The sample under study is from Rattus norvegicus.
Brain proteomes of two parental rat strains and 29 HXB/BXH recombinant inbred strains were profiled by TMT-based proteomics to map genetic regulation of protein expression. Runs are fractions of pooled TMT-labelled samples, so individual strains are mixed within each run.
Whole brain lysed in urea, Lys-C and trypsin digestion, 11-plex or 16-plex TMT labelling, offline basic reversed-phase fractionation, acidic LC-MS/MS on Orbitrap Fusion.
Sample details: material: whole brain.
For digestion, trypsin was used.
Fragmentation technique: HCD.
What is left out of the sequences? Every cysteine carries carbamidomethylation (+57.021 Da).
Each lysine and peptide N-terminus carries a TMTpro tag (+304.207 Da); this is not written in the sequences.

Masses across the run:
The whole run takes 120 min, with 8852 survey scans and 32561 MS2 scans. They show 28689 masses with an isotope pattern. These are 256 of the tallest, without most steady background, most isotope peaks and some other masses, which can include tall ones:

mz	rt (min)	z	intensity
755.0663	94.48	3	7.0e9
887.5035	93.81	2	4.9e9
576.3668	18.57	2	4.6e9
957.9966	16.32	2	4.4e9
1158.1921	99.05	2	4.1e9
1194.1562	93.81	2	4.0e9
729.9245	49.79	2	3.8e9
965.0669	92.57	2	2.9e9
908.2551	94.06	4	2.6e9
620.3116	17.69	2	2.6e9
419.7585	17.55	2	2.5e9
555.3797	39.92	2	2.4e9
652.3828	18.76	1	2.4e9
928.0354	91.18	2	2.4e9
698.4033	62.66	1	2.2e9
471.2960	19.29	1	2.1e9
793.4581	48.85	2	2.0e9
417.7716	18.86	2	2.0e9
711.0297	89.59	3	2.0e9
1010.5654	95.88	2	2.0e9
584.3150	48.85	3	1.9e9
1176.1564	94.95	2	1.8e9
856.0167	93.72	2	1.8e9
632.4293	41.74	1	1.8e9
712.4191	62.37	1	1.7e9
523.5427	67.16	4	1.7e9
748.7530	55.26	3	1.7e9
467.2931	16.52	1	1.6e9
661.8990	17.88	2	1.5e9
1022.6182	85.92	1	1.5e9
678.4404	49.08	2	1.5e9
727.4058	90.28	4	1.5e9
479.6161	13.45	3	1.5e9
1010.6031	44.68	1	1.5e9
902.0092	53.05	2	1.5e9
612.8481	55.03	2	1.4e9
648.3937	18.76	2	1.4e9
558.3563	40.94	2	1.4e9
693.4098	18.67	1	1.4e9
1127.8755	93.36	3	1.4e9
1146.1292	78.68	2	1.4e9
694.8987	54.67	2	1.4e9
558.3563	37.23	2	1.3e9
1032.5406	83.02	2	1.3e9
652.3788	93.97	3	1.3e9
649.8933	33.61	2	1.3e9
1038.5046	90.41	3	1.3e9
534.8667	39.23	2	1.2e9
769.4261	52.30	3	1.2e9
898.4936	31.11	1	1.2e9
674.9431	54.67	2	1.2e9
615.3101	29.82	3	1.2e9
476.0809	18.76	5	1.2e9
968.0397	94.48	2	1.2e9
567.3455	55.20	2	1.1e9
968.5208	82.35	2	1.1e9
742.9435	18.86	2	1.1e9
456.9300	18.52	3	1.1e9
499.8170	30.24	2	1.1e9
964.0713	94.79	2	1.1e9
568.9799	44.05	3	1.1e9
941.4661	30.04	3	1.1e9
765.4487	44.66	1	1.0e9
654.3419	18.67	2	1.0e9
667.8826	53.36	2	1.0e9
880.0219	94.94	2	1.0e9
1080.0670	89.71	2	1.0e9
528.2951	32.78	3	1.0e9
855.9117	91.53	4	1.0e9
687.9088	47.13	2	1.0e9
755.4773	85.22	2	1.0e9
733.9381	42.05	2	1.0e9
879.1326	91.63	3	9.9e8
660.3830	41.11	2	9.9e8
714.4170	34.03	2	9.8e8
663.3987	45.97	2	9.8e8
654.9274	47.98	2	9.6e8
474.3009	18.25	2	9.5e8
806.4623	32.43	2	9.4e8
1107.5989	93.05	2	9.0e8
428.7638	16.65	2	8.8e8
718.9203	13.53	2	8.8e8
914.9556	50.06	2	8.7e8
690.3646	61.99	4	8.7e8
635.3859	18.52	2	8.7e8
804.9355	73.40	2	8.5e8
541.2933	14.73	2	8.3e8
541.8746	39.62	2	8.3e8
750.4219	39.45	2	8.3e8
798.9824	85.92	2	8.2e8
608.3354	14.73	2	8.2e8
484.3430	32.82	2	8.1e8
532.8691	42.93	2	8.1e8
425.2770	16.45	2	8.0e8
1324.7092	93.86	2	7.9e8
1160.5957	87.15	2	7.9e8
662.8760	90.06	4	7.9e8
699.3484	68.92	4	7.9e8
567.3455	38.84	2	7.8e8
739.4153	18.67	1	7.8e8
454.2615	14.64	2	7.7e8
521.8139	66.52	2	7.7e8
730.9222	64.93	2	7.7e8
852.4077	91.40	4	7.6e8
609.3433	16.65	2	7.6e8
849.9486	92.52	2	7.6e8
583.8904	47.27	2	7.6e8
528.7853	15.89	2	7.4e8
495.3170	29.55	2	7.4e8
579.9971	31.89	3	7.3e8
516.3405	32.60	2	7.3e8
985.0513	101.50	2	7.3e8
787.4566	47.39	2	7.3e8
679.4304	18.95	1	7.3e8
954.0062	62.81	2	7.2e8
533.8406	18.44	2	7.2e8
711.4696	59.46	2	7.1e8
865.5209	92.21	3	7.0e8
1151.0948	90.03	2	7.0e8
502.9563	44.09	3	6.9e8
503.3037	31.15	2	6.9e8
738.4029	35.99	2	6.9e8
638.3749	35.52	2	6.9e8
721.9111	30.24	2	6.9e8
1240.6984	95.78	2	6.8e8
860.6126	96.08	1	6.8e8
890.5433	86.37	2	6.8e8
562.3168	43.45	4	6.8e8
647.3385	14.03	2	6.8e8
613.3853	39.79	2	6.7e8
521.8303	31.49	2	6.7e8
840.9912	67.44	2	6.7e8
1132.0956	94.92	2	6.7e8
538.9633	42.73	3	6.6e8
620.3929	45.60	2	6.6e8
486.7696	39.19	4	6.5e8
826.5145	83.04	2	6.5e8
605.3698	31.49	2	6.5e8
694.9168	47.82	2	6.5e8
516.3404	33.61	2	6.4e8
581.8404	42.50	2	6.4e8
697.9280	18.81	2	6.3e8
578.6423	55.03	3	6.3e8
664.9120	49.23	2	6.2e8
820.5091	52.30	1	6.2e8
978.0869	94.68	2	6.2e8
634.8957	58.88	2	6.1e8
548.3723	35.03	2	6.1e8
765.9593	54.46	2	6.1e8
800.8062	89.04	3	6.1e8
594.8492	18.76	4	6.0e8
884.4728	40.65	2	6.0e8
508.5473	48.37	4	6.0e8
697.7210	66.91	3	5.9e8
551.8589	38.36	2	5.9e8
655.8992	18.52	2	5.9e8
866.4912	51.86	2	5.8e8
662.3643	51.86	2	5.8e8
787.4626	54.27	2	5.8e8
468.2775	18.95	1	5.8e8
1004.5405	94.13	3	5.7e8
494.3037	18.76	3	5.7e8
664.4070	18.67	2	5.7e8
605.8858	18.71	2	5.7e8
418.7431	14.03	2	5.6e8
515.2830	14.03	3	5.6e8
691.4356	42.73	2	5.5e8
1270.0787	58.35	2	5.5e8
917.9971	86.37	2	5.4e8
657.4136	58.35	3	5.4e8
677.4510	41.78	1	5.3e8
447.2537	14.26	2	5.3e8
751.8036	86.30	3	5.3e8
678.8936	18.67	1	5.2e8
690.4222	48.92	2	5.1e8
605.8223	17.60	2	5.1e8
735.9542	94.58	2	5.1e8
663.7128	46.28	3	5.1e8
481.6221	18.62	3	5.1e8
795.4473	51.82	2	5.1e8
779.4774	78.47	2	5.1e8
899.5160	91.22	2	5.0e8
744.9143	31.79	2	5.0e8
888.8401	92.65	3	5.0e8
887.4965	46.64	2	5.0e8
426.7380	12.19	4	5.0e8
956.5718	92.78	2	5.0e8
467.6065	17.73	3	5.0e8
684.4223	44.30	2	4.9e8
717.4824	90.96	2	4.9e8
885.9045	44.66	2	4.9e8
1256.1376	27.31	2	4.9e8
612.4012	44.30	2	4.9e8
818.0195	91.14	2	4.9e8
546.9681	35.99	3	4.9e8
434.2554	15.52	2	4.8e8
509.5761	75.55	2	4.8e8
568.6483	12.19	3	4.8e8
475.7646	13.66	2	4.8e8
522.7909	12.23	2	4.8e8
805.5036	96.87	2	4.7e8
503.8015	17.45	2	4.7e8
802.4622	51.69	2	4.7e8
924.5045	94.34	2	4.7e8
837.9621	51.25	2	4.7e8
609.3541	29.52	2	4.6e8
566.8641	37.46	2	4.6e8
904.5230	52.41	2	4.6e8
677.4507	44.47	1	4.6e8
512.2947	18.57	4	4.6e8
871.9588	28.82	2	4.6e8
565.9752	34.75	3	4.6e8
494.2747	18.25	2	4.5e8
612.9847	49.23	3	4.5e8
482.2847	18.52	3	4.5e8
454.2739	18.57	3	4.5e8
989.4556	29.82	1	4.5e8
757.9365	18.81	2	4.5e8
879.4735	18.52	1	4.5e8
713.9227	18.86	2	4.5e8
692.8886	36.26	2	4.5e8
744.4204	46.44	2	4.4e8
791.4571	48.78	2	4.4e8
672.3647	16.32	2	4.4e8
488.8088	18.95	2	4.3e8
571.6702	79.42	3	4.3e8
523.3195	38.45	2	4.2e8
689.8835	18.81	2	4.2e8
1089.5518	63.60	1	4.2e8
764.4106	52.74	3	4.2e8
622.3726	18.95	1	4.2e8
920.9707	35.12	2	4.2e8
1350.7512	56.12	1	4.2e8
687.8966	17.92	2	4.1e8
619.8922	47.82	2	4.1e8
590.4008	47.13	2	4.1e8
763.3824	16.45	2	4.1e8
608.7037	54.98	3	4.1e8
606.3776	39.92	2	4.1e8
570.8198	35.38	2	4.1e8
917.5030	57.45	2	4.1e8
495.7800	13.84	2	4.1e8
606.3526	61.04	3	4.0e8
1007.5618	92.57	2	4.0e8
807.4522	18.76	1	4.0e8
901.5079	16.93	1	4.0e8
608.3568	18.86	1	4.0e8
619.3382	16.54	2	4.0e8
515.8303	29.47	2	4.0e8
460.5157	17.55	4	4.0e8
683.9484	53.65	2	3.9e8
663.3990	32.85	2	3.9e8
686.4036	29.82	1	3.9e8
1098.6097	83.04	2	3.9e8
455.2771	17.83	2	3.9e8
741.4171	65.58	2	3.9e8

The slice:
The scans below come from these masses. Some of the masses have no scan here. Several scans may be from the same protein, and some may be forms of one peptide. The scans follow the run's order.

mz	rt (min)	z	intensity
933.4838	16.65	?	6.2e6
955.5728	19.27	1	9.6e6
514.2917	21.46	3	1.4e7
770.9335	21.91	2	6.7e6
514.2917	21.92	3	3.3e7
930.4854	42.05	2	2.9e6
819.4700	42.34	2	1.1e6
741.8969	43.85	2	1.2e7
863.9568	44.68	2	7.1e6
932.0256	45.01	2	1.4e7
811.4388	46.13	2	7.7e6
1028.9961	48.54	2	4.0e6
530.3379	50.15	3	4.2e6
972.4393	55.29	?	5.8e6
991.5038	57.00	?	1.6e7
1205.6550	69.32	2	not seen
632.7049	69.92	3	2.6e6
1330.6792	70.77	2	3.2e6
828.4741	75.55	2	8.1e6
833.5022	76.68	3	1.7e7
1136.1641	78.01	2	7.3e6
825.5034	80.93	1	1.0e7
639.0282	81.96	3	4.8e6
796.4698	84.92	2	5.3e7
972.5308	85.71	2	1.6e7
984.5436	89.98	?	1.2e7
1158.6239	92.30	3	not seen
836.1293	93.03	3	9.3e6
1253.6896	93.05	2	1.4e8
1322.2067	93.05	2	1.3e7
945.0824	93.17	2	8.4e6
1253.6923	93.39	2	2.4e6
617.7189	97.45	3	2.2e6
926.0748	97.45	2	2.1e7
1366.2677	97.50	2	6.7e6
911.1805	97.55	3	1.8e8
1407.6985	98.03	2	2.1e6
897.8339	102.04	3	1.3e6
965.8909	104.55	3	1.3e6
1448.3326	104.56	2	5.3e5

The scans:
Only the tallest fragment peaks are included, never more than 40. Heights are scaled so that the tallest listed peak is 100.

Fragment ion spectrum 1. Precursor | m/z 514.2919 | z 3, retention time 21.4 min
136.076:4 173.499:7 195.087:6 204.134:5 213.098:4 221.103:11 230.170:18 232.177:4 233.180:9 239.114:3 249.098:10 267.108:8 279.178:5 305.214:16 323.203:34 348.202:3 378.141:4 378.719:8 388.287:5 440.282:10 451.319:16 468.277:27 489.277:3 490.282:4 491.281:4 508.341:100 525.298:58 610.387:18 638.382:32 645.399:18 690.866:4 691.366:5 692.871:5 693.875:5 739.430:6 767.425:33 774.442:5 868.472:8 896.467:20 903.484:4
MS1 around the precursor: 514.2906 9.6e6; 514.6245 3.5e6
Possible peptides:
1) YGIEEHGK, 0.99
Protein: Gap junction alpha-1 protein (Gja1, P08050)
Assignments: 136.076 = Imm-Y | 195.087 = internal HG | 239.114 = internal EH-CO | 249.098 = internal EH-H2O | 267.108 = internal EH | 305.214 = cleaved tag | 323.203 = y3²⁺ | 378.719 = y4-H2O²⁺ | 440.282 = a1 | 451.319 = y1 | 468.277 = b1 | 508.341 = y2 | 525.298 = b2 | 610.387 = a3 | 638.382 = b3 | 645.399 = y3 | 739.430 = a4 | 767.425 = b4 | 774.442 = y4 | 868.472 = a5 | 896.467 = b5 | 903.484 = y5

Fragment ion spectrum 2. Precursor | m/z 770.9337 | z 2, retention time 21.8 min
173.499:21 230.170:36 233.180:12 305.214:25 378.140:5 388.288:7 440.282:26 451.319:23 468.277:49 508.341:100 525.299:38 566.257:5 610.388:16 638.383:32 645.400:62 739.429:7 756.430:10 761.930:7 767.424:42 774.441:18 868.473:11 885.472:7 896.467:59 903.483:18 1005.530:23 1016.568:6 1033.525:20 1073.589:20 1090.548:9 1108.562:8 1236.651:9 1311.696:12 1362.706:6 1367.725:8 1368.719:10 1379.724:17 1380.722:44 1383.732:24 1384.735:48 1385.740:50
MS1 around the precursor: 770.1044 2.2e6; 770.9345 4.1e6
Same neutral mass as scan 1, in a different charge state and at about the same time. Shared peaks include scan 1's b3, b4, b5, y1, y2, y3, y4 and y5.
Possible peptides:
1) YGIEEHGK, 0.99
Protein: Gap junction alpha-1 protein (Gja1, P08050)
Assignments: 305.214 = cleaved tag | 440.282 = a1 | 451.319 = y1 | 468.277 = b1 | 508.341 = y2 | 525.299 = b2 | 610.388 = a3 | 638.383 = b3 | 645.400 = y3 | 739.429 = a4 | 756.430 = y4-H2O | 761.930 = precursor-H2O²⁺ | 767.424 = b4 | 774.441 = y4 | 868.473 = a5 | 885.472 = y5-H2O | 896.467 = b5 | 903.483 = y5 | 1005.530 = a6 | 1016.568 = y6 | 1033.525 = b6 | 1073.589 = y7 | 1090.548 = b7

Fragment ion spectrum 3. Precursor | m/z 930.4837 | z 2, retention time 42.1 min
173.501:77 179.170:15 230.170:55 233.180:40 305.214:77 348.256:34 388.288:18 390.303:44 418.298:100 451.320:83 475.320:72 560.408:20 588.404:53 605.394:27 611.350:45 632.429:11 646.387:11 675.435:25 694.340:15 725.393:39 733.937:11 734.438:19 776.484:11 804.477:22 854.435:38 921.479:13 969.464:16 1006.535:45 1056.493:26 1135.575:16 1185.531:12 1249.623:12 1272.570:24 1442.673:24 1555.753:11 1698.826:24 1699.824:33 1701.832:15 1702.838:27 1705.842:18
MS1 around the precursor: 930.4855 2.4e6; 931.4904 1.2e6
Possible peptides:
1) LGLSESDENCK, 0.99
Protein: ubiquitinyl hydrolase 1 (Usp24, A0A8I6A2B7)
Assignments: 305.214 = cleaved tag | 390.303 = a1 | 418.298 = b1 | 451.320 = y1 | 475.320 = b2 | 560.408 = a3 | 588.404 = b3 | 611.350 = y2 | 675.435 = b4 | 725.393 = y3 | 776.484 = a5 | 804.477 = b5 | 854.435 = y4 | 921.479 = precursor-H2O²⁺ | 969.464 = y5 | 1006.535 = b7 | 1056.493 = y6 | 1135.575 = b8 | 1185.531 = y7 | 1249.623 = b9 | 1272.570 = y8 | 1442.673 = y10

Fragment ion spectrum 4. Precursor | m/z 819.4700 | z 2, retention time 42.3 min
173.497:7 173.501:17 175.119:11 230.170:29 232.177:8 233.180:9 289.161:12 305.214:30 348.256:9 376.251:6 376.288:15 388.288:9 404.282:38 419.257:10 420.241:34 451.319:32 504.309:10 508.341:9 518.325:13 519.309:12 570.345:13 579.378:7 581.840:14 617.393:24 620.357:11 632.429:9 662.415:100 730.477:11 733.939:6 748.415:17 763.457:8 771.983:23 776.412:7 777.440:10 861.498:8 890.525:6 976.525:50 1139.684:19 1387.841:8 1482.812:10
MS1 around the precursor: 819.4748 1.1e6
Possible peptides:
1) DVTQLDPNK, 0.99
Protein: FAS-associated factor 1 (Faf1, Q924K2)
Assignments: 305.214 = cleaved tag | 420.241 = b1 | 451.319 = y1 | 519.309 = b2 | 620.357 = b3 | 662.415 = y3 | 748.415 = b4 | 777.440 = y4 | 861.498 = b5 | 890.525 = y5 | 976.525 = b6

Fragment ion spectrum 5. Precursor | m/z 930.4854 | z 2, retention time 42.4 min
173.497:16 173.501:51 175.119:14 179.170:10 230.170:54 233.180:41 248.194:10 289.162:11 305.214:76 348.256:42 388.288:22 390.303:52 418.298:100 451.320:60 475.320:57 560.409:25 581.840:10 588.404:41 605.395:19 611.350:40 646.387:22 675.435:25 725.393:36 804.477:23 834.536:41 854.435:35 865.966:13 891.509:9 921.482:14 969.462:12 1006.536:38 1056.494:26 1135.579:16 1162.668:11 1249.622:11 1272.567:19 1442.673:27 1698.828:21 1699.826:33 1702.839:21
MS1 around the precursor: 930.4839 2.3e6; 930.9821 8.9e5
Same precursor as scan 3 and at about the same time. Recurring here: scan 3's y1, y2, y3, y4, y5, y6, y8 and y10.
Possible peptides:
1) LGLSESDENCK, 0.99
Protein: ubiquitinyl hydrolase 1 (Usp24, A0A8I6A2B7)
Assignments: 305.214 = cleaved tag | 390.303 = a1 | 418.298 = b1 | 451.320 = y1 | 475.320 = b2 | 560.409 = a3 | 588.404 = b3 | 611.350 = y2 | 675.435 = b4 | 725.393 = y3 | 804.477 = b5 | 854.435 = y4 | 891.509 = b6 | 921.482 = precursor-H2O²⁺ | 969.462 = y5 | 1006.536 = b7 | 1056.494 = y6 | 1135.579 = b8 | 1249.622 = b9 | 1272.567 = y8 | 1442.673 = y10

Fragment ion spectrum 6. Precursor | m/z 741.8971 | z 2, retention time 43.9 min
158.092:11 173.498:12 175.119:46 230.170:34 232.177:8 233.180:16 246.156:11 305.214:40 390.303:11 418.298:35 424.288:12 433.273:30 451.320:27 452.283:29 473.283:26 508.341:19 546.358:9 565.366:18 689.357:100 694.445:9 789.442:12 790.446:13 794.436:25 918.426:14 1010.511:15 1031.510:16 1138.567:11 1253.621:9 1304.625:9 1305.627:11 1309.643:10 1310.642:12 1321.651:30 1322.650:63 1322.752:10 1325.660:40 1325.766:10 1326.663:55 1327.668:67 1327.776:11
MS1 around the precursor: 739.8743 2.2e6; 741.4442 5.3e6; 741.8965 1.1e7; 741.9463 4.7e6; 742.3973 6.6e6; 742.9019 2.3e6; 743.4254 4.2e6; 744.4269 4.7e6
Possible peptides:
1) FLNDSEQVAR, 0.99
Protein: Transmembrane and ubiquitin-like domain-containing protein 1 (Tmub1, Q53AQ4)
Assignments: 158.092 = y1-NH3 | 175.119 = y1 | 246.156 = y2 | 305.214 = cleaved tag | 424.288 = a1 | 452.283 = b1 | 473.283 = y4 | 565.366 = b2 | 689.357 = y6 | 794.436 = b4 | 918.426 = y8 | 1010.511 = b6 | 1031.510 = y9 | 1138.567 = b7

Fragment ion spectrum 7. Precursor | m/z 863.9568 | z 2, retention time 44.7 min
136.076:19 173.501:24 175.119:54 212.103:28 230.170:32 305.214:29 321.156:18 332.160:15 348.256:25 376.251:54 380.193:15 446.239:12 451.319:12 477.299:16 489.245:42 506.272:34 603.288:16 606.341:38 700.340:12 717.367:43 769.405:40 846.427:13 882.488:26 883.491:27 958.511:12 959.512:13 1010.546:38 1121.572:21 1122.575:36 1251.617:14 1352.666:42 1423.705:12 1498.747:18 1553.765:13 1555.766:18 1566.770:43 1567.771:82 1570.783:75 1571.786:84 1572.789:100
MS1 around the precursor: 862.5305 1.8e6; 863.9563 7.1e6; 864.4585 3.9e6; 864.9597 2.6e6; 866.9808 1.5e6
Possible peptides:
1) ATEYLQPNPAYR, 0.99
Protein: Endophilin-A3 (Sh3gl3, O35180)
Assignments: 136.076 = Imm-Y | 175.119 = y1 | 212.103 = internal PN | 305.214 = cleaved tag | 321.156 = y2-NH3 | 332.160 = internal PAY | 348.256 = a1 | 376.251 = b1 | 380.193 = internal PNPA | 477.299 = b2 | 489.245 = y4-NH3 | 506.272 = y4 | 603.288 = y5-NH3 | 606.341 = b3 | 700.340 = y6-NH3 | 717.367 = y6 | 769.405 = b4 | 882.488 = b5 | 883.491 = b5 isotope | 958.511 = y8 | 959.512 = y8 isotope | 1010.546 = b6 | 1121.572 = y9

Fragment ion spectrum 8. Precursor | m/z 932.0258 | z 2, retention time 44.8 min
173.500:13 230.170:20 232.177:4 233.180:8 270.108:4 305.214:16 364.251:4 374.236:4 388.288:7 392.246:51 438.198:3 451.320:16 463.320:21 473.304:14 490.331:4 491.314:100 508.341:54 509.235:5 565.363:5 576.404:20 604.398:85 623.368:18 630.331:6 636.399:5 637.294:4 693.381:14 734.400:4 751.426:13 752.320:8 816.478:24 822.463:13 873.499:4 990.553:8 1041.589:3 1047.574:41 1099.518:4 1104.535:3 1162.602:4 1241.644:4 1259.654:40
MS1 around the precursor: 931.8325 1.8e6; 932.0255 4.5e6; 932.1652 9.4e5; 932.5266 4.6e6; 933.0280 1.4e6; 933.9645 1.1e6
Possible peptides:
1) SVIPDGPAAQDGK, 0.99
Protein: Membrane-associated guanylate kinase, WW and PDZ domain-containing protein 2 (Magi2, O88382)
Assignments: 270.108 = internal PDG | 305.214 = cleaved tag | 364.251 = a1 | 392.246 = b1 | 438.198 = internal PDGPA | 451.320 = y1 | 463.320 = a2 | 473.304 = b2-H2O | 490.331 = y2-H2O | 491.314 = b2 | 508.341 = y2 | 509.235 = internal PDGPAA | 576.404 = a3 | 604.398 = b3 | 623.368 = y3 | 630.331 = y10²⁺ | 734.400 = y4-NH3 | 751.426 = y4 | 816.478 = b5 | 822.463 = y5 | 873.499 = b6 | 990.553 = y7 | 1041.589 = b8 | 1047.574 = y8 | 1162.602 = y9 | 1241.644 = y10-H2O | 1259.654 = y10

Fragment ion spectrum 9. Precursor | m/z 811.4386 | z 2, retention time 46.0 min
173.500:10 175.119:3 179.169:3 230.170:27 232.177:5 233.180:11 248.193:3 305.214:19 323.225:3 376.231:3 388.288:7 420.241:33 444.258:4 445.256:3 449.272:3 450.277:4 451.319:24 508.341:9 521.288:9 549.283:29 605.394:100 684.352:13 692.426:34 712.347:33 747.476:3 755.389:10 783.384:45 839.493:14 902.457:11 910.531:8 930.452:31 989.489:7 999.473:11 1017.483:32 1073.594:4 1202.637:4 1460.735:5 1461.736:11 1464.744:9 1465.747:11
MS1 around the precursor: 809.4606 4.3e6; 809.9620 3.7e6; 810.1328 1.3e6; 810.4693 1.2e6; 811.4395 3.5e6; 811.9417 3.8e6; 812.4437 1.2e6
Possible peptides:
1) DEYAFSPGK, 0.99
Protein: DNA topoisomerase 2 (Top2b, A0A8I5Y7L4)
Assignments: 305.214 = cleaved tag | 420.241 = b1 | 451.319 = y1 | 508.341 = y2 | 521.288 = a2 | 549.283 = b2 | 605.394 = y3 | 684.352 = a3 | 692.426 = y4 | 712.347 = b3 | 755.389 = a4 | 783.384 = b4 | 839.493 = y5 | 902.457 = a5 | 910.531 = y6 | 930.452 = b5 | 989.489 = a6 | 999.473 = b6-H2O | 1017.483 = b6 | 1073.594 = y7 | 1202.637 = y8

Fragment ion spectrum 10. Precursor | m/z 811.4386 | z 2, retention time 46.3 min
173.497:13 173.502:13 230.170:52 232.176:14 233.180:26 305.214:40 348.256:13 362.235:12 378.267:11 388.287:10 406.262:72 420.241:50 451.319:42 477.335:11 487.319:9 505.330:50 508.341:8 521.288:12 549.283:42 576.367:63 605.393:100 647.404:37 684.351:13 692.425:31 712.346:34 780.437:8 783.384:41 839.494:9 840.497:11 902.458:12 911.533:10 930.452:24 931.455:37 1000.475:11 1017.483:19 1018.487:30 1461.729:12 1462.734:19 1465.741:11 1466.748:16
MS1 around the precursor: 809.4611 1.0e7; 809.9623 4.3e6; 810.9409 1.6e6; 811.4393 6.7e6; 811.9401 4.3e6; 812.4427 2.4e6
Same precursor as scan 9 and at about the same time. Shared peaks include that scan's b4, b5, b6, y1, y2, y3, y4 and y5.
Possible peptides:
1) DEYAFSPGK, 0.99
Protein: DNA topoisomerase 2 (Top2b, A0A8I5Y7L4)
Assignments: 305.214 = cleaved tag | 420.241 = b1 | 451.319 = y1 | 508.341 = y2 | 521.288 = a2 | 549.283 = b2 | 605.393 = y3 | 684.351 = a3 | 692.425 = y4 | 712.346 = b3 | 783.384 = b4 | 839.494 = y5 | 902.458 = a5 | 930.452 = b5 | 1017.483 = b6

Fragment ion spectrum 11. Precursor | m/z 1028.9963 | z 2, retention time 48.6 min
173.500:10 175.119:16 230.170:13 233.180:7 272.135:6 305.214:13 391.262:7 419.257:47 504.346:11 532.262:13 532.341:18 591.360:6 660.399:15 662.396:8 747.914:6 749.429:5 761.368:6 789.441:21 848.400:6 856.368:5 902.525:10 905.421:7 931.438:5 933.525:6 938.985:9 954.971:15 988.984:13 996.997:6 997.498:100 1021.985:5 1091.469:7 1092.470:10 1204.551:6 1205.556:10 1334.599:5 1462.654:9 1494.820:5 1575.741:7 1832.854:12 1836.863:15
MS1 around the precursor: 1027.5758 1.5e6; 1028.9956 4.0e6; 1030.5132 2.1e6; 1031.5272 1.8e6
Possible peptides:
1) NIQEICM[+15.9949]SQTGWNR, 0.99
Protein: Glucose-6-phosphate 1-dehydrogenase (G6pdx, P05370)
Assignments: 175.119 = y1 | 272.135 = y2-NH3 | 305.214 = cleaved tag | 391.262 = a1 | 419.257 = b1 | 504.346 = a2 | 532.262 = y4 | 532.341 = b2 | 660.399 = b3 | 761.368 = y6 | 789.441 = b4 | 848.400 = y7 | 902.525 = b5 | 931.438 = y8-CH4SO | 996.997 = precursor-CH4SO²⁺ | 1091.469 = y9-CH4SO | 1204.551 = y10-CH4SO

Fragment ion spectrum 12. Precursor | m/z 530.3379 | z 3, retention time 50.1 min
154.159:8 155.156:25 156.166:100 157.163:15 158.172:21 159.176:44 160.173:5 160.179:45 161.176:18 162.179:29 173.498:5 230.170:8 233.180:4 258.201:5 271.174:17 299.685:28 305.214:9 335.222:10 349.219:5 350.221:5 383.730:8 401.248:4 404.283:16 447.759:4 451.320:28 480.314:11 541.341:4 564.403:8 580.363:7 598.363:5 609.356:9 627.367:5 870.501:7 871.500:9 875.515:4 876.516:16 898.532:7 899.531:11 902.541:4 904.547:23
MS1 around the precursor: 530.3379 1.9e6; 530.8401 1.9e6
Possible peptides:
1) VHGVSQLIK, 0.99
Protein: Leucine carboxyl methyltransferase 1 (Lcmt1, Q6P4Z6)
Assignments: 271.174 = b2²⁺ | 299.685 = b3²⁺ | 305.214 = cleaved tag | 349.219 = b4²⁺ | 383.730 = b5-H2O²⁺ | 404.283 = b1 | 447.759 = b6-H2O²⁺ | 451.320 = y1 | 541.341 = b2 | 564.403 = y2 | 598.363 = b3

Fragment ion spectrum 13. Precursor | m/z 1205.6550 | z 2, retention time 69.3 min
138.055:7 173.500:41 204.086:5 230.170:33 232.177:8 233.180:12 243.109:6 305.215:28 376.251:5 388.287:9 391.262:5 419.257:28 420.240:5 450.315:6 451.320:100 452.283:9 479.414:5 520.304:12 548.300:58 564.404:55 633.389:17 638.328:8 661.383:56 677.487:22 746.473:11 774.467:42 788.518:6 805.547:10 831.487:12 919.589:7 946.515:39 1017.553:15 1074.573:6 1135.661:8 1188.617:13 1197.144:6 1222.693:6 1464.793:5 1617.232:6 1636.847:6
Possible peptides:
1) NELLGDAGNSSENQLIK, 0.99
Protein: Vesicle transport through interaction with t-SNAREs homolog 1A (Vti1a, Q9JI51)
Assignments: 243.109 = internal NQ | 305.215 = cleaved tag | 391.262 = a1 | 419.257 = b1 | 451.320 = y1 | 520.304 = a2 | 548.300 = b2 | 564.404 = y2 | 633.389 = a3 | 661.383 = b3 | 677.487 = y3 | 746.473 = a4 | 774.467 = b4 | 788.518 = y4-NH3 | 805.547 = y4 | 831.487 = b5 | 919.589 = y5 | 946.515 = b6 | 1017.553 = b7 | 1074.573 = b8 | 1135.661 = y7 | 1188.617 = b9 | 1197.144 = precursor-NH3²⁺ | 1222.693 = y8 | 1464.793 = y11 | 1636.847 = y13

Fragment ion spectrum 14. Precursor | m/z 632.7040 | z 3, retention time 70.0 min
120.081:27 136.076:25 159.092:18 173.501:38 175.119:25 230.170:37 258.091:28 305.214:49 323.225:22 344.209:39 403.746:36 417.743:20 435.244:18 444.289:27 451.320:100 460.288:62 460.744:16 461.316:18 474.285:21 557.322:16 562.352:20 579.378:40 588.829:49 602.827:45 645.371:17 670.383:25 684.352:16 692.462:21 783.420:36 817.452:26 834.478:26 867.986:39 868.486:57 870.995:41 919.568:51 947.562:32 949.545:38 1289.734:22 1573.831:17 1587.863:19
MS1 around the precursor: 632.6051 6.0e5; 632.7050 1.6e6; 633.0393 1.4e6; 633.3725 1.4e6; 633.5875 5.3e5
Possible peptides:
1) RPEFLPCLQK, 0.99
Protein: Lanosterol synthase (Lss, P48450)
Assignments: 120.081 = Imm-F | 305.214 = cleaved tag | 344.209 = b3²⁺ | 417.743 = b4²⁺ | 451.320 = y1 | 461.316 = b1 | 474.285 = b5²⁺ | 562.352 = y2-NH3 | 579.378 = y2 | 602.827 = b7²⁺ | 670.383 = b3-NH3 | 692.462 = y3 | 817.452 = b4-NH3 | 834.478 = b4 | 919.568 = a5 | 947.562 = b5 | 949.545 = y5

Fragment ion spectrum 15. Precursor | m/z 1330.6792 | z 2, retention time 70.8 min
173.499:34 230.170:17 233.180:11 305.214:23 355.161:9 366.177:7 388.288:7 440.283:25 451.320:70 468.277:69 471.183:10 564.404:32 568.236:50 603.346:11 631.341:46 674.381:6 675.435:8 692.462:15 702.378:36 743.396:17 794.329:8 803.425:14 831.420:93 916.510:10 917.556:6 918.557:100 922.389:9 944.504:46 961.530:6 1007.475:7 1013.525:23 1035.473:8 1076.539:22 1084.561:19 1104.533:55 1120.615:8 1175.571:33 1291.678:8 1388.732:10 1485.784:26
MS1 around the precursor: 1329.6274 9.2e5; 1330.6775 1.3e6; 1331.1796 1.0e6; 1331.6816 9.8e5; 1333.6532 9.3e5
Possible peptides:
1) YYAELCAPPGNSDPEQLK, 0.99
Protein: Phosphoglucomutase 2 (Pgm2, F7FLB2)
Assignments: 305.214 = cleaved tag | 355.161 = internal PEQ | 366.177 = internal PPGN | 440.283 = a1 | 451.320 = y1 | 468.277 = b1 | 471.183 = internal PGNSD | 564.404 = y2 | 568.236 = internal PPGNSD | 603.346 = a2 | 631.341 = b2 | 674.381 = a3 | 675.435 = y3-NH3 | 692.462 = y3 | 702.378 = b3 | 743.396 = y11²⁺ | 803.425 = a4 | 831.420 = b4 | 916.510 = a5 | 918.557 = y5 | 944.504 = b5 | 1076.539 = a6 | 1104.533 = b6 | 1120.615 = y7 | 1175.571 = b7 | 1291.678 = y9 | 1388.732 = y10 | 1485.784 = y11

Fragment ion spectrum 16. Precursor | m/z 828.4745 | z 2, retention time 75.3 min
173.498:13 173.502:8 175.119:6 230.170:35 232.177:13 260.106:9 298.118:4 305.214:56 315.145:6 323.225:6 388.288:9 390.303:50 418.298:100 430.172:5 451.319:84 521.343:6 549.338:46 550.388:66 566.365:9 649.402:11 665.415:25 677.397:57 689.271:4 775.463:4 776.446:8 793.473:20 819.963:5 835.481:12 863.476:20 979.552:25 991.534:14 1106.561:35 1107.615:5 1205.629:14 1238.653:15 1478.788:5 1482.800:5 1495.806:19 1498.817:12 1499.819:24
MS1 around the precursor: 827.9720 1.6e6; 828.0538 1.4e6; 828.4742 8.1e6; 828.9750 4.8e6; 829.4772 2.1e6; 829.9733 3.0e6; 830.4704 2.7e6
Possible peptides:
1) IMQWQDVK, 0.99
Protein: Alpha-1-inhibitor 3 (A1i3, P14046) (or a close relative)
Assignments: 260.106 = internal MQ | 305.214 = cleaved tag | 315.145 = internal QW | 390.303 = a1 | 418.298 = b1 | 430.172 = internal WQD | 451.319 = y1 | 521.343 = a2 | 549.338 = b2 | 550.388 = y2 | 649.402 = a3 | 665.415 = y3 | 677.397 = b3 | 775.463 = y4-H2O | 776.446 = y4-NH3 | 793.473 = y4 | 819.963 = precursor-NH3²⁺ | 835.481 = a4 | 863.476 = b4 | 979.552 = y5 | 991.534 = b5 | 1106.561 = b6 | 1107.615 = y6 | 1205.629 = b7 | 1238.653 = y7

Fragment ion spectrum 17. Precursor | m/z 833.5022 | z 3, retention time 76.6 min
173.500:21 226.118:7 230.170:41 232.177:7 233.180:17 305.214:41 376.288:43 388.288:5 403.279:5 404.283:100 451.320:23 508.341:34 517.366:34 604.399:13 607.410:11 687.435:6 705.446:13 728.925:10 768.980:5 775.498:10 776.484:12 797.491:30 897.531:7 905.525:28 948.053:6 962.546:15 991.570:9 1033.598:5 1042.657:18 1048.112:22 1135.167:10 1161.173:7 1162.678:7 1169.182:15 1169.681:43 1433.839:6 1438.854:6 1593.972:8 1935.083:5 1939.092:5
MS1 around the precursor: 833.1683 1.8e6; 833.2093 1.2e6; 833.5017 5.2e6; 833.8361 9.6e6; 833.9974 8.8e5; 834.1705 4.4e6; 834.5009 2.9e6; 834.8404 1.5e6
Possible peptides:
1) VLSTAEGPQLRPLGPAVGK, 0.99
Protein: KN motif and ankyrin repeat domain-containing protein 2 (Kank2, D3ZD05)
Assignments: 226.118 = internal PQ | 305.214 = cleaved tag | 376.288 = a1 | 404.283 = b1 | 451.320 = y1 | 508.341 = y2 | 517.366 = b2 | 604.399 = b3 | 607.410 = y3 | 687.435 = b4-H2O | 705.446 = b4 | 728.925 = b11²⁺ | 768.980 = y12²⁺ | 775.498 = y5 | 776.484 = b5 | 797.491 = y13²⁺ | 897.531 = y15²⁺ | 905.525 = b6 | 948.053 = y16²⁺ | 962.546 = b7 | 991.570 = y17²⁺ | 1042.657 = y8 | 1048.112 = y18²⁺ | 1593.972 = y13

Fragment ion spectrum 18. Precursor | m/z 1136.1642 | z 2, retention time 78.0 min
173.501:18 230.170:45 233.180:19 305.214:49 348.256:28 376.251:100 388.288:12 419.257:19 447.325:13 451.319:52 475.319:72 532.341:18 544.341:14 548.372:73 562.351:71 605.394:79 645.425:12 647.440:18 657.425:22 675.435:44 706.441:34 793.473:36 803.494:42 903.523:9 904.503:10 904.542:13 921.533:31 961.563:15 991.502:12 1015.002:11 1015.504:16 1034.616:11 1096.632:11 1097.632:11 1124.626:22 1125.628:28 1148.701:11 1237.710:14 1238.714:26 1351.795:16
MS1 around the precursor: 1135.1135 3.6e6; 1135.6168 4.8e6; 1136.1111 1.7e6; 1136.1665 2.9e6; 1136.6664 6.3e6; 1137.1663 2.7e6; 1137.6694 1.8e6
Possible peptides:
1) AVSIQTGYLIQSTGPK, 0.99
Protein: StAR-related lipid transfer domain containing 10 (Stard10, Q5BJN1)
Assignments: 305.214 = cleaved tag | 348.256 = a1 | 376.251 = b1 | 447.325 = a2 | 451.319 = y1 | 475.319 = b2 | 544.341 = b3-H2O | 548.372 = y2 | 562.351 = b3 | 605.394 = y3 | 647.440 = a4 | 657.425 = b4-H2O | 675.435 = b4 | 706.441 = y4 | 793.473 = y5 | 803.494 = b5 | 903.523 = y6-H2O | 904.503 = y6-NH3 | 904.542 = b6 | 921.533 = y6 | 961.563 = b7 | 1034.616 = y7 | 1096.632 = a8 | 1097.632 = a8 isotope | 1124.626 = b8 | 1125.628 = b8 isotope | 1237.710 = b9

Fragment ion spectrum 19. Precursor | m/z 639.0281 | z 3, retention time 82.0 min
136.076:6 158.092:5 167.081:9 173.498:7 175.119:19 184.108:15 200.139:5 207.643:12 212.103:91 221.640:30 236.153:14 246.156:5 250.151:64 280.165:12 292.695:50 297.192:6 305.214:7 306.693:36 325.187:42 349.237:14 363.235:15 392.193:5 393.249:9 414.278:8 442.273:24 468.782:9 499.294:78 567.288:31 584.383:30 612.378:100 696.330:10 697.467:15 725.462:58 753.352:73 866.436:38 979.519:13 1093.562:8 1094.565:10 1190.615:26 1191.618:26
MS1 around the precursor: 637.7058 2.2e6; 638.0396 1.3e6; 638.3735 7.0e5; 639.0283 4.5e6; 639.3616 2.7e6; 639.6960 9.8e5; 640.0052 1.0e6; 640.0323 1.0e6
Possible peptides:
1) HGLIPNLLGEGTYAR, 0.99
Protein: Glycogen debranching enzyme (Agl, A6HVA9)
Assignments: 136.076 = Imm-Y | 158.092 = y1-NH3 | 175.119 = y1 | 184.108 = internal PN-CO | 212.103 = internal PN | 221.640 = b1²⁺ | 246.156 = y2 | 250.151 = b2²⁺ | 305.214 = cleaved tag | 306.693 = b3²⁺ | 325.187 = internal IPN | 363.235 = b4²⁺ | 392.193 = y3-NH3 | 414.278 = a1 | 442.273 = b1 | 468.782 = b6²⁺ | 499.294 = b2 | 567.288 = y5 | 584.383 = a3 | 612.378 = b3 | 696.330 = y6 | 697.467 = a4 | 725.462 = b4 | 753.352 = y7 | 866.436 = y8 | 979.519 = y9 | 1093.562 = y10 | 1094.565 = y10 isotope | 1190.615 = y11 | 1191.618 = y11 isotope

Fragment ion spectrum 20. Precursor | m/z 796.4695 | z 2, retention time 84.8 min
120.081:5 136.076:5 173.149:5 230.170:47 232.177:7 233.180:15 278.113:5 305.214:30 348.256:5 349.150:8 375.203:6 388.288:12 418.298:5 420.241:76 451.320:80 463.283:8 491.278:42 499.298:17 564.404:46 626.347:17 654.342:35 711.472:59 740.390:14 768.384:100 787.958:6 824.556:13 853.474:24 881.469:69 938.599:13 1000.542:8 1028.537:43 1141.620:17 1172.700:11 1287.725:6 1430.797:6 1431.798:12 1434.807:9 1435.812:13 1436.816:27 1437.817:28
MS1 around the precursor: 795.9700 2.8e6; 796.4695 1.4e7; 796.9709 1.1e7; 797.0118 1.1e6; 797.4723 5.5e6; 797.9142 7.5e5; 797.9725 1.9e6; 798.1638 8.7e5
Possible peptides:
1) DAYNIFLK, 0.99
Protein: Leucine-rich PPR motif-containing protein, mitochondrial (Lrpprc, Q5SGE0)
Assignments: 120.081 = Imm-F | 136.076 = Imm-Y | 278.113 = internal YN | 305.214 = cleaved tag | 349.150 = internal AYN | 375.203 = internal NIF | 420.241 = b1 | 451.320 = y1 | 463.283 = a2 | 491.278 = b2 | 564.404 = y2 | 626.347 = a3 | 654.342 = b3 | 711.472 = y3 | 740.390 = a4 | 768.384 = b4 | 787.958 = precursor-NH3²⁺ | 824.556 = y4 | 853.474 = a5 | 881.469 = b5 | 938.599 = y5 | 1000.542 = a6 | 1028.537 = b6 | 1141.620 = b7 | 1172.700 = y7

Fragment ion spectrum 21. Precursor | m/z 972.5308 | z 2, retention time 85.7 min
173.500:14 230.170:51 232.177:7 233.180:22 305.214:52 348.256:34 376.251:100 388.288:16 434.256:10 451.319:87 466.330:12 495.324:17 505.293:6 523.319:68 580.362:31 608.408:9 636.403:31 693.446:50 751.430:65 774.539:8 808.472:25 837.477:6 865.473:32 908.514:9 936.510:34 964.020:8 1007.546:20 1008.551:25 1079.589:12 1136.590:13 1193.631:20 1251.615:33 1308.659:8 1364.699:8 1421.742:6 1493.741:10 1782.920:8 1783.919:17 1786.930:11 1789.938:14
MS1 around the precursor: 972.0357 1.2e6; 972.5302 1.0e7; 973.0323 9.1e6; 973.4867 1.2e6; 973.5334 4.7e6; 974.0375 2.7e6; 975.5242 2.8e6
Possible peptides:
1) AFLDNAAEDLEK, 0.99
Protein: Ryanodine receptor 2 (Ryr2, B0LPN4)
Assignments: 305.214 = cleaved tag | 348.256 = a1 | 376.251 = b1 | 451.319 = y1 | 495.324 = a2 | 523.319 = b2 | 580.362 = y2 | 608.408 = a3 | 636.403 = b3 | 693.446 = y3 | 751.430 = b4 | 808.472 = y4 | 837.477 = a5 | 865.473 = b5 | 908.514 = a6 | 936.510 = b6 | 964.020 = precursor-NH3²⁺ | 1007.546 = b7 | 1008.551 = y6 | 1079.589 = y7 | 1136.590 = b8 | 1193.631 = y8 | 1251.615 = b9 | 1308.659 = y9 | 1364.699 = b10 | 1421.742 = y10 | 1493.741 = b11

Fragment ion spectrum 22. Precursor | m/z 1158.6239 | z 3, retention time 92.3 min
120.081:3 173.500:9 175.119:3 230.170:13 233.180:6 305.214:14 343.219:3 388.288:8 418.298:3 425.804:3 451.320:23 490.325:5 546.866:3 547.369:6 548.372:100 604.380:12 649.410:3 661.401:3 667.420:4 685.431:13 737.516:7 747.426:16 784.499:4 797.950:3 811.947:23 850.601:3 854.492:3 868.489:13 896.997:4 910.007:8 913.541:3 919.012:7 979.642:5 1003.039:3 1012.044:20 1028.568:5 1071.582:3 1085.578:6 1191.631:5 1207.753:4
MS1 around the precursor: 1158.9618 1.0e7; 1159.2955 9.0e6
Possible peptides:
1) KIEIDNGDELTADFLYDEVHPK, 0.99
Protein: Twinfilin-1 (Twf1, Q5RJR2)
Assignments: 120.081 = Imm-F | 305.214 = cleaved tag | 343.219 = y3²⁺ | 425.804 = b2²⁺ | 451.320 = y1 | 490.325 = b3²⁺ | 546.866 = b4²⁺ | 548.372 = y2 | 604.380 = b5²⁺ | 661.401 = b6²⁺ | 667.420 = y3-H2O | 685.431 = y3 | 737.516 = b1 | 747.426 = b8²⁺ | 784.499 = y4 | 811.947 = b9²⁺ | 850.601 = b2 | 868.489 = b10²⁺ | 910.007 = b11-H2O²⁺ | 913.541 = y5 | 919.012 = b11²⁺ | 979.642 = b3 | 1003.039 = b13-H2O²⁺ | 1012.044 = b13²⁺ | 1028.568 = y6 | 1085.578 = b14²⁺ | 1191.631 = y7 | 1207.753 = b5

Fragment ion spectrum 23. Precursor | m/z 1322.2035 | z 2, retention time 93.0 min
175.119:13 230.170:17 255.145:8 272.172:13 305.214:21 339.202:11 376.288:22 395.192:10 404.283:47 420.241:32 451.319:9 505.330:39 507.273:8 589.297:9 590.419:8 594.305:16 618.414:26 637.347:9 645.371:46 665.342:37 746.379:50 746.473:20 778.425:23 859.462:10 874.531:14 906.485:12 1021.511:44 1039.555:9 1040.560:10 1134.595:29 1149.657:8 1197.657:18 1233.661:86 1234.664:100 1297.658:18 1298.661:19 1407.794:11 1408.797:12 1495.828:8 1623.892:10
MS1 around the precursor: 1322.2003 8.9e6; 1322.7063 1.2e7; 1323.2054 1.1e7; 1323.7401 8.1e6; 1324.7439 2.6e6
Possible peptides:
1) DSSALQDLYIPPPPAEPYIPR, 0.99
Protein: Connector enhancer of kinase suppressor of ras 2 (Cnksr2, Q9Z1T4)
Assignments: 175.119 = y1 | 255.145 = y2-NH3 | 272.172 = y2 | 305.214 = cleaved tag | 395.192 = internal PPAE | 420.241 = b1 | 507.273 = b2 | 589.297 = internal PPPPAE | 594.305 = b3 | 637.347 = a4 | 645.371 = y5 | 665.342 = b4 | 778.425 = b5 | 906.485 = b6 | 1021.511 = b7 | 1039.555 = y9 | 1040.560 = y9 isotope | 1134.595 = b8 | 1233.661 = y11 | 1234.664 = y11 isotope | 1297.658 = b9 | 1298.661 = b9 isotope

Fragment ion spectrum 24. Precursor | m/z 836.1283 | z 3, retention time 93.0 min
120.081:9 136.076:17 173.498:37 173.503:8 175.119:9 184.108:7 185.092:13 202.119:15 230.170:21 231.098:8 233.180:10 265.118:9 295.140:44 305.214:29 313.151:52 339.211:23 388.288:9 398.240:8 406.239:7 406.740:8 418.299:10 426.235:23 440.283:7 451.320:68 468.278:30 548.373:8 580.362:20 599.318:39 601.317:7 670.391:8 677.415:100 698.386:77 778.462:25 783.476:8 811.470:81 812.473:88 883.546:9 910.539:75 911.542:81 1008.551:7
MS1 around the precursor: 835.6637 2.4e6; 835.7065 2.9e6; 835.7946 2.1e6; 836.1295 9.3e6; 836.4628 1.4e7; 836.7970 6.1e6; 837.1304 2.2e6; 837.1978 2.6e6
Possible peptides:
1) YMVLVPSQLYTETPEK, 0.99
Protein: Alpha-1-inhibitor 3 (A1i3, P14046) (or a close relative)
Assignments: 136.076 = Imm-Y | 185.092 = internal PS | 231.098 = internal TE | 265.118 = internal YT | 295.140 = internal PSQ-H2O | 305.214 = cleaved tag | 313.151 = internal PSQ | 339.211 = y3²⁺ | 426.235 = internal PSQL | 440.283 = a1 | 451.320 = y1 | 468.278 = b1 | 580.362 = y2 | 599.318 = b2 | 670.391 = a3 | 677.415 = y3 | 698.386 = b3 | 778.462 = y4 | 783.476 = a4 | 811.470 = b4 | 910.539 = b5 | 911.542 = b5 isotope | 1008.551 = y6

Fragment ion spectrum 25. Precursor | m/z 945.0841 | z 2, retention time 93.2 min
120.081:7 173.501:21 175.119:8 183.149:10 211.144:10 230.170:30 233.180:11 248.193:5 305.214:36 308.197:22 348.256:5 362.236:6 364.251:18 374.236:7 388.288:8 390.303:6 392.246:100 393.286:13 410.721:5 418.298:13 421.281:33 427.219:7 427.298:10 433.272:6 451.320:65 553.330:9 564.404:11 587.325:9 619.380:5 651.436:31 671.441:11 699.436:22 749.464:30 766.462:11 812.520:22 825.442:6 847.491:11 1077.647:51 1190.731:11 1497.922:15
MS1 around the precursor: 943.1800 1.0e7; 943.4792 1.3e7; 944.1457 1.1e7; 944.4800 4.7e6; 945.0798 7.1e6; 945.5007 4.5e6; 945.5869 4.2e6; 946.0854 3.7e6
Possible peptides:
1) SPPILPTLDSLK, 0.99
Protein: Mitochondrial poly(A) polymerase (Mtpap, D3ZPN5)
Assignments: 183.149 = internal PI-CO | 211.144 = internal PI | 305.214 = cleaved tag | 308.197 = internal PPI | 364.251 = a1 | 392.246 = b1 | 421.281 = internal PPIL | 427.219 = internal PTLD | 451.320 = y1 | 564.404 = y2 | 619.380 = internal PPILPT | 651.436 = y3 | 671.441 = a4 | 699.436 = b4 | 749.464 = y11²⁺ | 766.462 = y4 | 812.520 = b5 | 1077.647 = y7 | 1190.731 = y8 | 1497.922 = y11

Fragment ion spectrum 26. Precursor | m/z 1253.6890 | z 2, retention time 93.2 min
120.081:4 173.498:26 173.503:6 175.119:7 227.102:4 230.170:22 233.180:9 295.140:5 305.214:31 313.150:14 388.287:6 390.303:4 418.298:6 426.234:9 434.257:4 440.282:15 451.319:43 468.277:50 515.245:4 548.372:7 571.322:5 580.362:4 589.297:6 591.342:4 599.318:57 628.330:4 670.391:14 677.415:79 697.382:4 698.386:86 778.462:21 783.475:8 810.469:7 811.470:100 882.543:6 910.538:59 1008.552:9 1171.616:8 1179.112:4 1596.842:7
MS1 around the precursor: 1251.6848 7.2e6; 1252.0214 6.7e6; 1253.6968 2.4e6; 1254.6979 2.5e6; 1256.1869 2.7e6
The same neutral mass as scan 24, in a different charge state and at about the same time. Shared peaks include scan 24's b3, b4, b5, y1, y2, y3, y4 and y6.
Possible peptides:
1) YMVLVPSQLYTETPEK, 0.99
Protein: Alpha-1-inhibitor 3 (A1i3, P14046) (or a close relative)
Assignments: 227.102 = internal PE | 295.140 = internal PSQ-H2O | 305.214 = cleaved tag | 313.150 = internal PSQ | 426.234 = internal PSQL | 440.282 = a1 | 451.319 = y1 | 468.277 = b1 | 571.322 = a2 | 580.362 = y2 | 589.297 = internal PSQLY | 599.318 = b2 | 670.391 = a3 | 677.415 = y3 | 698.386 = b3 | 778.462 = y4 | 783.475 = a4 | 811.470 = b4 | 882.543 = a5 | 910.538 = b5 | 1008.552 = y6 | 1171.616 = y7 | 1596.842 = y11

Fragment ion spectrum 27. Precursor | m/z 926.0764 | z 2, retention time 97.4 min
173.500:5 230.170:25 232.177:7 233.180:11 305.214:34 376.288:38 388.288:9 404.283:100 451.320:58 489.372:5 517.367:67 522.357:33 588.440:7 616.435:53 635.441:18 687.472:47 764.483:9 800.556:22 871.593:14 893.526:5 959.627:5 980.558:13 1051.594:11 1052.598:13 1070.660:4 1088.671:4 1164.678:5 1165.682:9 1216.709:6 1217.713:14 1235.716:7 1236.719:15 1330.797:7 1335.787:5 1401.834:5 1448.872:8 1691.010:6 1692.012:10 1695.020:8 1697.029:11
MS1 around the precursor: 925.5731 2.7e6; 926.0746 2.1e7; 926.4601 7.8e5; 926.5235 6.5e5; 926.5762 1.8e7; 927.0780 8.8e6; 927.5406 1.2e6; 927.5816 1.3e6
Possible peptides:
1) VLVALASEELAK, 0.99
Protein: Extended synaptotagmin 2 (Esyt2, A0ABK0L8J3)
Assignments: 305.214 = cleaved tag | 376.288 = a1 | 404.283 = b1 | 451.320 = y1 | 489.372 = a2 | 517.367 = b2 | 522.357 = y2 | 588.440 = a3 | 616.435 = b3 | 635.441 = y3 | 687.472 = b4 | 764.483 = y4 | 800.556 = b5 | 871.593 = b6 | 893.526 = y5 | 980.558 = y6 | 1051.594 = y7 | 1052.598 = y7 isotope | 1164.678 = y8 | 1216.709 = b9 | 1217.713 = y9-H2O | 1235.716 = y9

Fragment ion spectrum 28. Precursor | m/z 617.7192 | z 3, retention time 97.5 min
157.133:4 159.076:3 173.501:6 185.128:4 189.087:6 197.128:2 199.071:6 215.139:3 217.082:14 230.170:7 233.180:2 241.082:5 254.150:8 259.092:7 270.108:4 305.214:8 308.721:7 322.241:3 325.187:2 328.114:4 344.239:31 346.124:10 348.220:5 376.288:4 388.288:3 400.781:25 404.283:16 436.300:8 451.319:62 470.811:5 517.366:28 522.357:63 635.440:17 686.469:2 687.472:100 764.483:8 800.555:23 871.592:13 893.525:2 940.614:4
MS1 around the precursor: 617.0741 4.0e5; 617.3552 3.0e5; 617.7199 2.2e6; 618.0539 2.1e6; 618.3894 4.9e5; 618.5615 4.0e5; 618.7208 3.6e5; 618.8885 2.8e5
Same neutral mass as scan 27, in a different charge state and at about the same time. Shared peaks include that scan's b4, b5, b6, y1, y2, y3, y4 and y5.
Possible peptides:
1) VLVALASEELAK, 0.99
Protein: Extended synaptotagmin 2 (Esyt2, A0ABK0L8J3)
Assignments: 157.133 = internal AL-CO | 159.076 = internal AS | 185.128 = internal AL | 189.087 = internal SE-CO | 199.071 = internal SE-H2O | 217.082 = internal SE | 241.082 = internal EE-H2O | 259.092 = internal EE | 305.214 = cleaved tag | 328.114 = internal SEE-H2O | 346.124 = internal SEE | 376.288 = a1 | 404.283 = b1 | 451.319 = y1 | 517.366 = b2 | 522.357 = y2 | 635.440 = y3 | 687.472 = b4 | 764.483 = y4 | 800.555 = b5 | 871.592 = b6 | 893.525 = y5 | 940.614 = b7-H2O

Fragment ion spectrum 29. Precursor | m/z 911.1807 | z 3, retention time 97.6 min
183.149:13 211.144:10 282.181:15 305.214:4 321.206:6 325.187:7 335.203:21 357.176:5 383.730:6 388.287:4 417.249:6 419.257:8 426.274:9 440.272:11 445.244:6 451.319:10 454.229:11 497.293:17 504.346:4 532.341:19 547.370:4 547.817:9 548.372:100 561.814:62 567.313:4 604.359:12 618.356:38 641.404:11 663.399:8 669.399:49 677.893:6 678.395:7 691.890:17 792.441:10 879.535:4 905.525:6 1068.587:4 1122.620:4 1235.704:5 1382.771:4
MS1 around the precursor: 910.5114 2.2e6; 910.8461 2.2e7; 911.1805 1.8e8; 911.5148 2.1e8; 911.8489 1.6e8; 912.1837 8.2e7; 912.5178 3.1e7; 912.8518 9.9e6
Possible peptides:
1) NLHPLNELFPLAYIEDPK, 0.99
Protein: Alpha-1-inhibitor 3 (A1i3, P14046) (or a close relative)
Assignments: 183.149 = internal PL-CO | 211.144 = internal PL | 282.181 = internal PLA | 305.214 = cleaved tag | 325.187 = internal PLN | 335.203 = b3²⁺ | 357.176 = internal LNE | 383.730 = b4²⁺ | 419.257 = b1 | 440.272 = b5²⁺ | 445.244 = internal PLAY | 451.319 = y1 | 454.229 = internal PLNE | 497.293 = b6²⁺ | 504.346 = a2 | 532.341 = b2 | 548.372 = y2 | 561.814 = b7²⁺ | 567.313 = internal PLNEL | 618.356 = b8²⁺ | 641.404 = a3 | 663.399 = y3 | 669.399 = b3 | 691.890 = b9²⁺ | 792.441 = y4 | 879.535 = b5 | 905.525 = y5 | 1068.587 = y6 | 1122.620 = b7 | 1235.704 = b8 | 1382.771 = b9

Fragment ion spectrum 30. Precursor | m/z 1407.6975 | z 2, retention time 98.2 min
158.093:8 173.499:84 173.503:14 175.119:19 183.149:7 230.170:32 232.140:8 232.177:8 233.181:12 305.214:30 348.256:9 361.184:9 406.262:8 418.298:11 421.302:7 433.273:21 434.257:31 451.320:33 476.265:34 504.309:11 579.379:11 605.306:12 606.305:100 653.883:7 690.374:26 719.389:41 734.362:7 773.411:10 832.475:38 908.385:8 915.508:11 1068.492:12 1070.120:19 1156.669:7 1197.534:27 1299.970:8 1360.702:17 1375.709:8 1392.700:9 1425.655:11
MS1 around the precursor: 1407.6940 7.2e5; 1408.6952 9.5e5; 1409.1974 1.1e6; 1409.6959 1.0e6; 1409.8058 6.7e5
Possible peptides:
1) EGDIITLTNQIDENWYEGMLR, 0.99
Protein: Endophilin-A3 (Sh3gl3, O35180)
Assignments: 158.093 = y1-NH3 | 175.119 = y1 | 305.214 = cleaved tag | 406.262 = a1 | 434.257 = b1 | 476.265 = y4 | 605.306 = y5 | 606.305 = b3 | 719.389 = b4 | 832.475 = b5 | 915.508 = b6-H2O | 1068.492 = y8 | 1197.534 = y9 | 1425.655 = y11

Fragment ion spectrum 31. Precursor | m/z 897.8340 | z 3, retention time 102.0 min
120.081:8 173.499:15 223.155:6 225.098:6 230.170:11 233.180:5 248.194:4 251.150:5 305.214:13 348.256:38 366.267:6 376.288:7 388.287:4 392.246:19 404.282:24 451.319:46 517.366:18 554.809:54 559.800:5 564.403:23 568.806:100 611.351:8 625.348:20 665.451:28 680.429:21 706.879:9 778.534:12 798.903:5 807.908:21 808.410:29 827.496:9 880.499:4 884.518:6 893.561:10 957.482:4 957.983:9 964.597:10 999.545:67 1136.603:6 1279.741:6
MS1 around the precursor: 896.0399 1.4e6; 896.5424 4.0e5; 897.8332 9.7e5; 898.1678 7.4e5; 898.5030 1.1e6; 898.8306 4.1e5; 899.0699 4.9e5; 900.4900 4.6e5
Possible peptides:
1) VLYFGDHIYSDLADLTLK, 0.99
Protein: 5'-nucleotidase domain containing 3 (Nt5dc3, D3ZAI6)
Assignments: 120.081 = Imm-F | 223.155 = internal HI-CO | 251.150 = internal HI | 305.214 = cleaved tag | 376.288 = a1 | 404.282 = b1 | 451.319 = y1 | 517.366 = b2 | 559.800 = b7-H2O²⁺ | 564.403 = y2 | 568.806 = b7²⁺ | 625.348 = b8²⁺ | 665.451 = y3 | 680.429 = b3 | 706.879 = b9²⁺ | 778.534 = y4 | 798.903 = b11-H2O²⁺ | 807.908 = b11²⁺ | 808.410 = b11²⁺ isotope | 827.496 = b4 | 884.518 = b5 | 893.561 = y5 | 957.482 = b14²⁺ | 957.983 = b14²⁺ isotope | 964.597 = y6 | 999.545 = b6 | 1136.603 = b7 | 1279.741 = y9

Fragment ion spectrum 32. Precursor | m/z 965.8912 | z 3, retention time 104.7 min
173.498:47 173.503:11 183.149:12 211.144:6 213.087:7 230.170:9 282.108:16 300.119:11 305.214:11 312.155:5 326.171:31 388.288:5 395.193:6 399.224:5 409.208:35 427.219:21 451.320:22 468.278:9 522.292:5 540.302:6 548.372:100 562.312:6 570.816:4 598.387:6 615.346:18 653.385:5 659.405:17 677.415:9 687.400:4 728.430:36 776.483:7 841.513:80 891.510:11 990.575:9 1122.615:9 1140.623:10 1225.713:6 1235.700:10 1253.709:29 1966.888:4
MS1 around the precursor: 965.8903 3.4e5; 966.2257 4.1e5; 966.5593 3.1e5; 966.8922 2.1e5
Possible peptides:
1) YFILPDSLPLDTLLVDVEPK, 0.99
Protein: Small nuclear ribonucleoprotein Sm D1 (Snrpd1, A6KNE7)
Assignments: 183.149 = internal LP-CO | 211.144 = internal LP | 213.087 = internal PD | 282.108 = internal PDS-H2O | 300.119 = internal PDS | 305.214 = cleaved tag | 326.171 = internal LPD | 427.219 = internal PLDT | 451.320 = y1 | 468.278 = b1 | 540.302 = internal PLDTL | 548.372 = y2 | 615.346 = b2 | 653.385 = internal PLDTLL | 659.405 = y9²⁺ | 677.415 = y3 | 728.430 = b3 | 776.483 = y4 | 841.513 = b4 | 891.510 = y5 | 990.575 = y6 | 1122.615 = b7-H2O | 1140.623 = b7 | 1225.713 = a8 | 1235.700 = b8-H2O | 1253.709 = b8

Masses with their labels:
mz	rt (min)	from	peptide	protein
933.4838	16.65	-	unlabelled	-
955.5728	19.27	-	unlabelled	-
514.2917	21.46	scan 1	YGIEEHGK	Gja1
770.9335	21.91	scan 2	YGIEEHGK	Gja1
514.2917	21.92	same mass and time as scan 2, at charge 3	YGIEEHGK	Gja1
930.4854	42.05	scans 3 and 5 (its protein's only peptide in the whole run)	LGLSESDENCK	Usp24 (rests on one peptide)
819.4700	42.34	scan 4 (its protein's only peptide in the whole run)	DVTQLDPNK	Faf1 (rests on one peptide)
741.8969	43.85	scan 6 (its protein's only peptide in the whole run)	FLNDSEQVAR	Tmub1 (rests on one peptide)
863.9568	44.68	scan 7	ATEYLQPNPAYR	Sh3gl3
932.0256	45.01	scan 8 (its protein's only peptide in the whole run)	SVIPDGPAAQDGK	Magi2 (rests on one peptide)
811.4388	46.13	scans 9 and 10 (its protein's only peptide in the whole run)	DEYAFSPGK	Top2b (rests on one peptide)
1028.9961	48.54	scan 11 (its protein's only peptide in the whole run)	NIQEICM[+15.9949]SQTGWNR	G6pdx (rests on one peptide)
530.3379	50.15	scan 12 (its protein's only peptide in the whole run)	VHGVSQLIK	Lcmt1 (rests on one peptide)
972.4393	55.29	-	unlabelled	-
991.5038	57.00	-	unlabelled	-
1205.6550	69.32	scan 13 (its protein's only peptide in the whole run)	NELLGDAGNSSENQLIK	Vti1a (rests on one peptide)
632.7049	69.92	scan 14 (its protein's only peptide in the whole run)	RPEFLPCLQK	Lss (rests on one peptide)
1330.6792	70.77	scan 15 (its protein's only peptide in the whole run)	YYAELCAPPGNSDPEQLK	Pgm2 (rests on one peptide)
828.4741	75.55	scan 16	IMQWQDVK	A1i3 (or a close relative)
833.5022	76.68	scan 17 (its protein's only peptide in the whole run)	VLSTAEGPQLRPLGPAVGK	Kank2 (rests on one peptide)
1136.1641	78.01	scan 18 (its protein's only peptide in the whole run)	AVSIQTGYLIQSTGPK	Stard10 (rests on one peptide)
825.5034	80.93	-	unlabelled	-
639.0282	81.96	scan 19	HGLIPNLLGEGTYAR	Agl
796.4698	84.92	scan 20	DAYNIFLK	Lrpprc
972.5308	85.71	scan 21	AFLDNAAEDLEK	Ryr2
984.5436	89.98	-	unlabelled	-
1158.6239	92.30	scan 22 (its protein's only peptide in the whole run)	KIEIDNGDELTADFLYDEVHPK	Twf1 (rests on one peptide)
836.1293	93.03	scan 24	YMVLVPSQLYTETPEK	A1i3 (or a close relative)
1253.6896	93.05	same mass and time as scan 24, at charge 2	YMVLVPSQLYTETPEK	A1i3 (or a close relative)
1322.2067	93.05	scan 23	DSSALQDLYIPPPPAEPYIPR	Cnksr2
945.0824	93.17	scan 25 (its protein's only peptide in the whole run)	SPPILPTLDSLK	Mtpap (rests on one peptide)
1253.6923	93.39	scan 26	YMVLVPSQLYTETPEK	A1i3 (or a close relative)
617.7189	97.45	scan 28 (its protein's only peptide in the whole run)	VLVALASEELAK	Esyt2 (rests on one peptide)
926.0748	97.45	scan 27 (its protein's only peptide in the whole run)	VLVALASEELAK	Esyt2 (rests on one peptide)
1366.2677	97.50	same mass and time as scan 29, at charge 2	NLHPLNELFPLAYIEDPK	A1i3 (or a close relative)
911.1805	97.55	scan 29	NLHPLNELFPLAYIEDPK	A1i3 (or a close relative)
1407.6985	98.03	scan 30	EGDIITLTNQIDENWYEGMLR	Sh3gl3
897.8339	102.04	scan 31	VLYFGDHIYSDLADLTLK	Nt5dc3
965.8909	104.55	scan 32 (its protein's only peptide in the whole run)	YFILPDSLPLDTLLVDVEPK	Snrpd1 (rests on one peptide)
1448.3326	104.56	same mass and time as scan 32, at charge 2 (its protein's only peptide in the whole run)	YFILPDSLPLDTLLVDVEPK	Snrpd1 (rests on one peptide)

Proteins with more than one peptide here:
- Scans 7 and 30: 2 peptides of Endophilin-A3 (Sh3gl3, O35180). These scans cover residues 54-65 and 308-328 of its 347 residues.
- Scans 16, 24, 26 and 29: 3 peptides of Alpha-1-inhibitor 3 (A1i3, P14046). These scans cover residues 31-46, 154-171 and 175-182 of its 1477 residues. Each could also come from a close relative.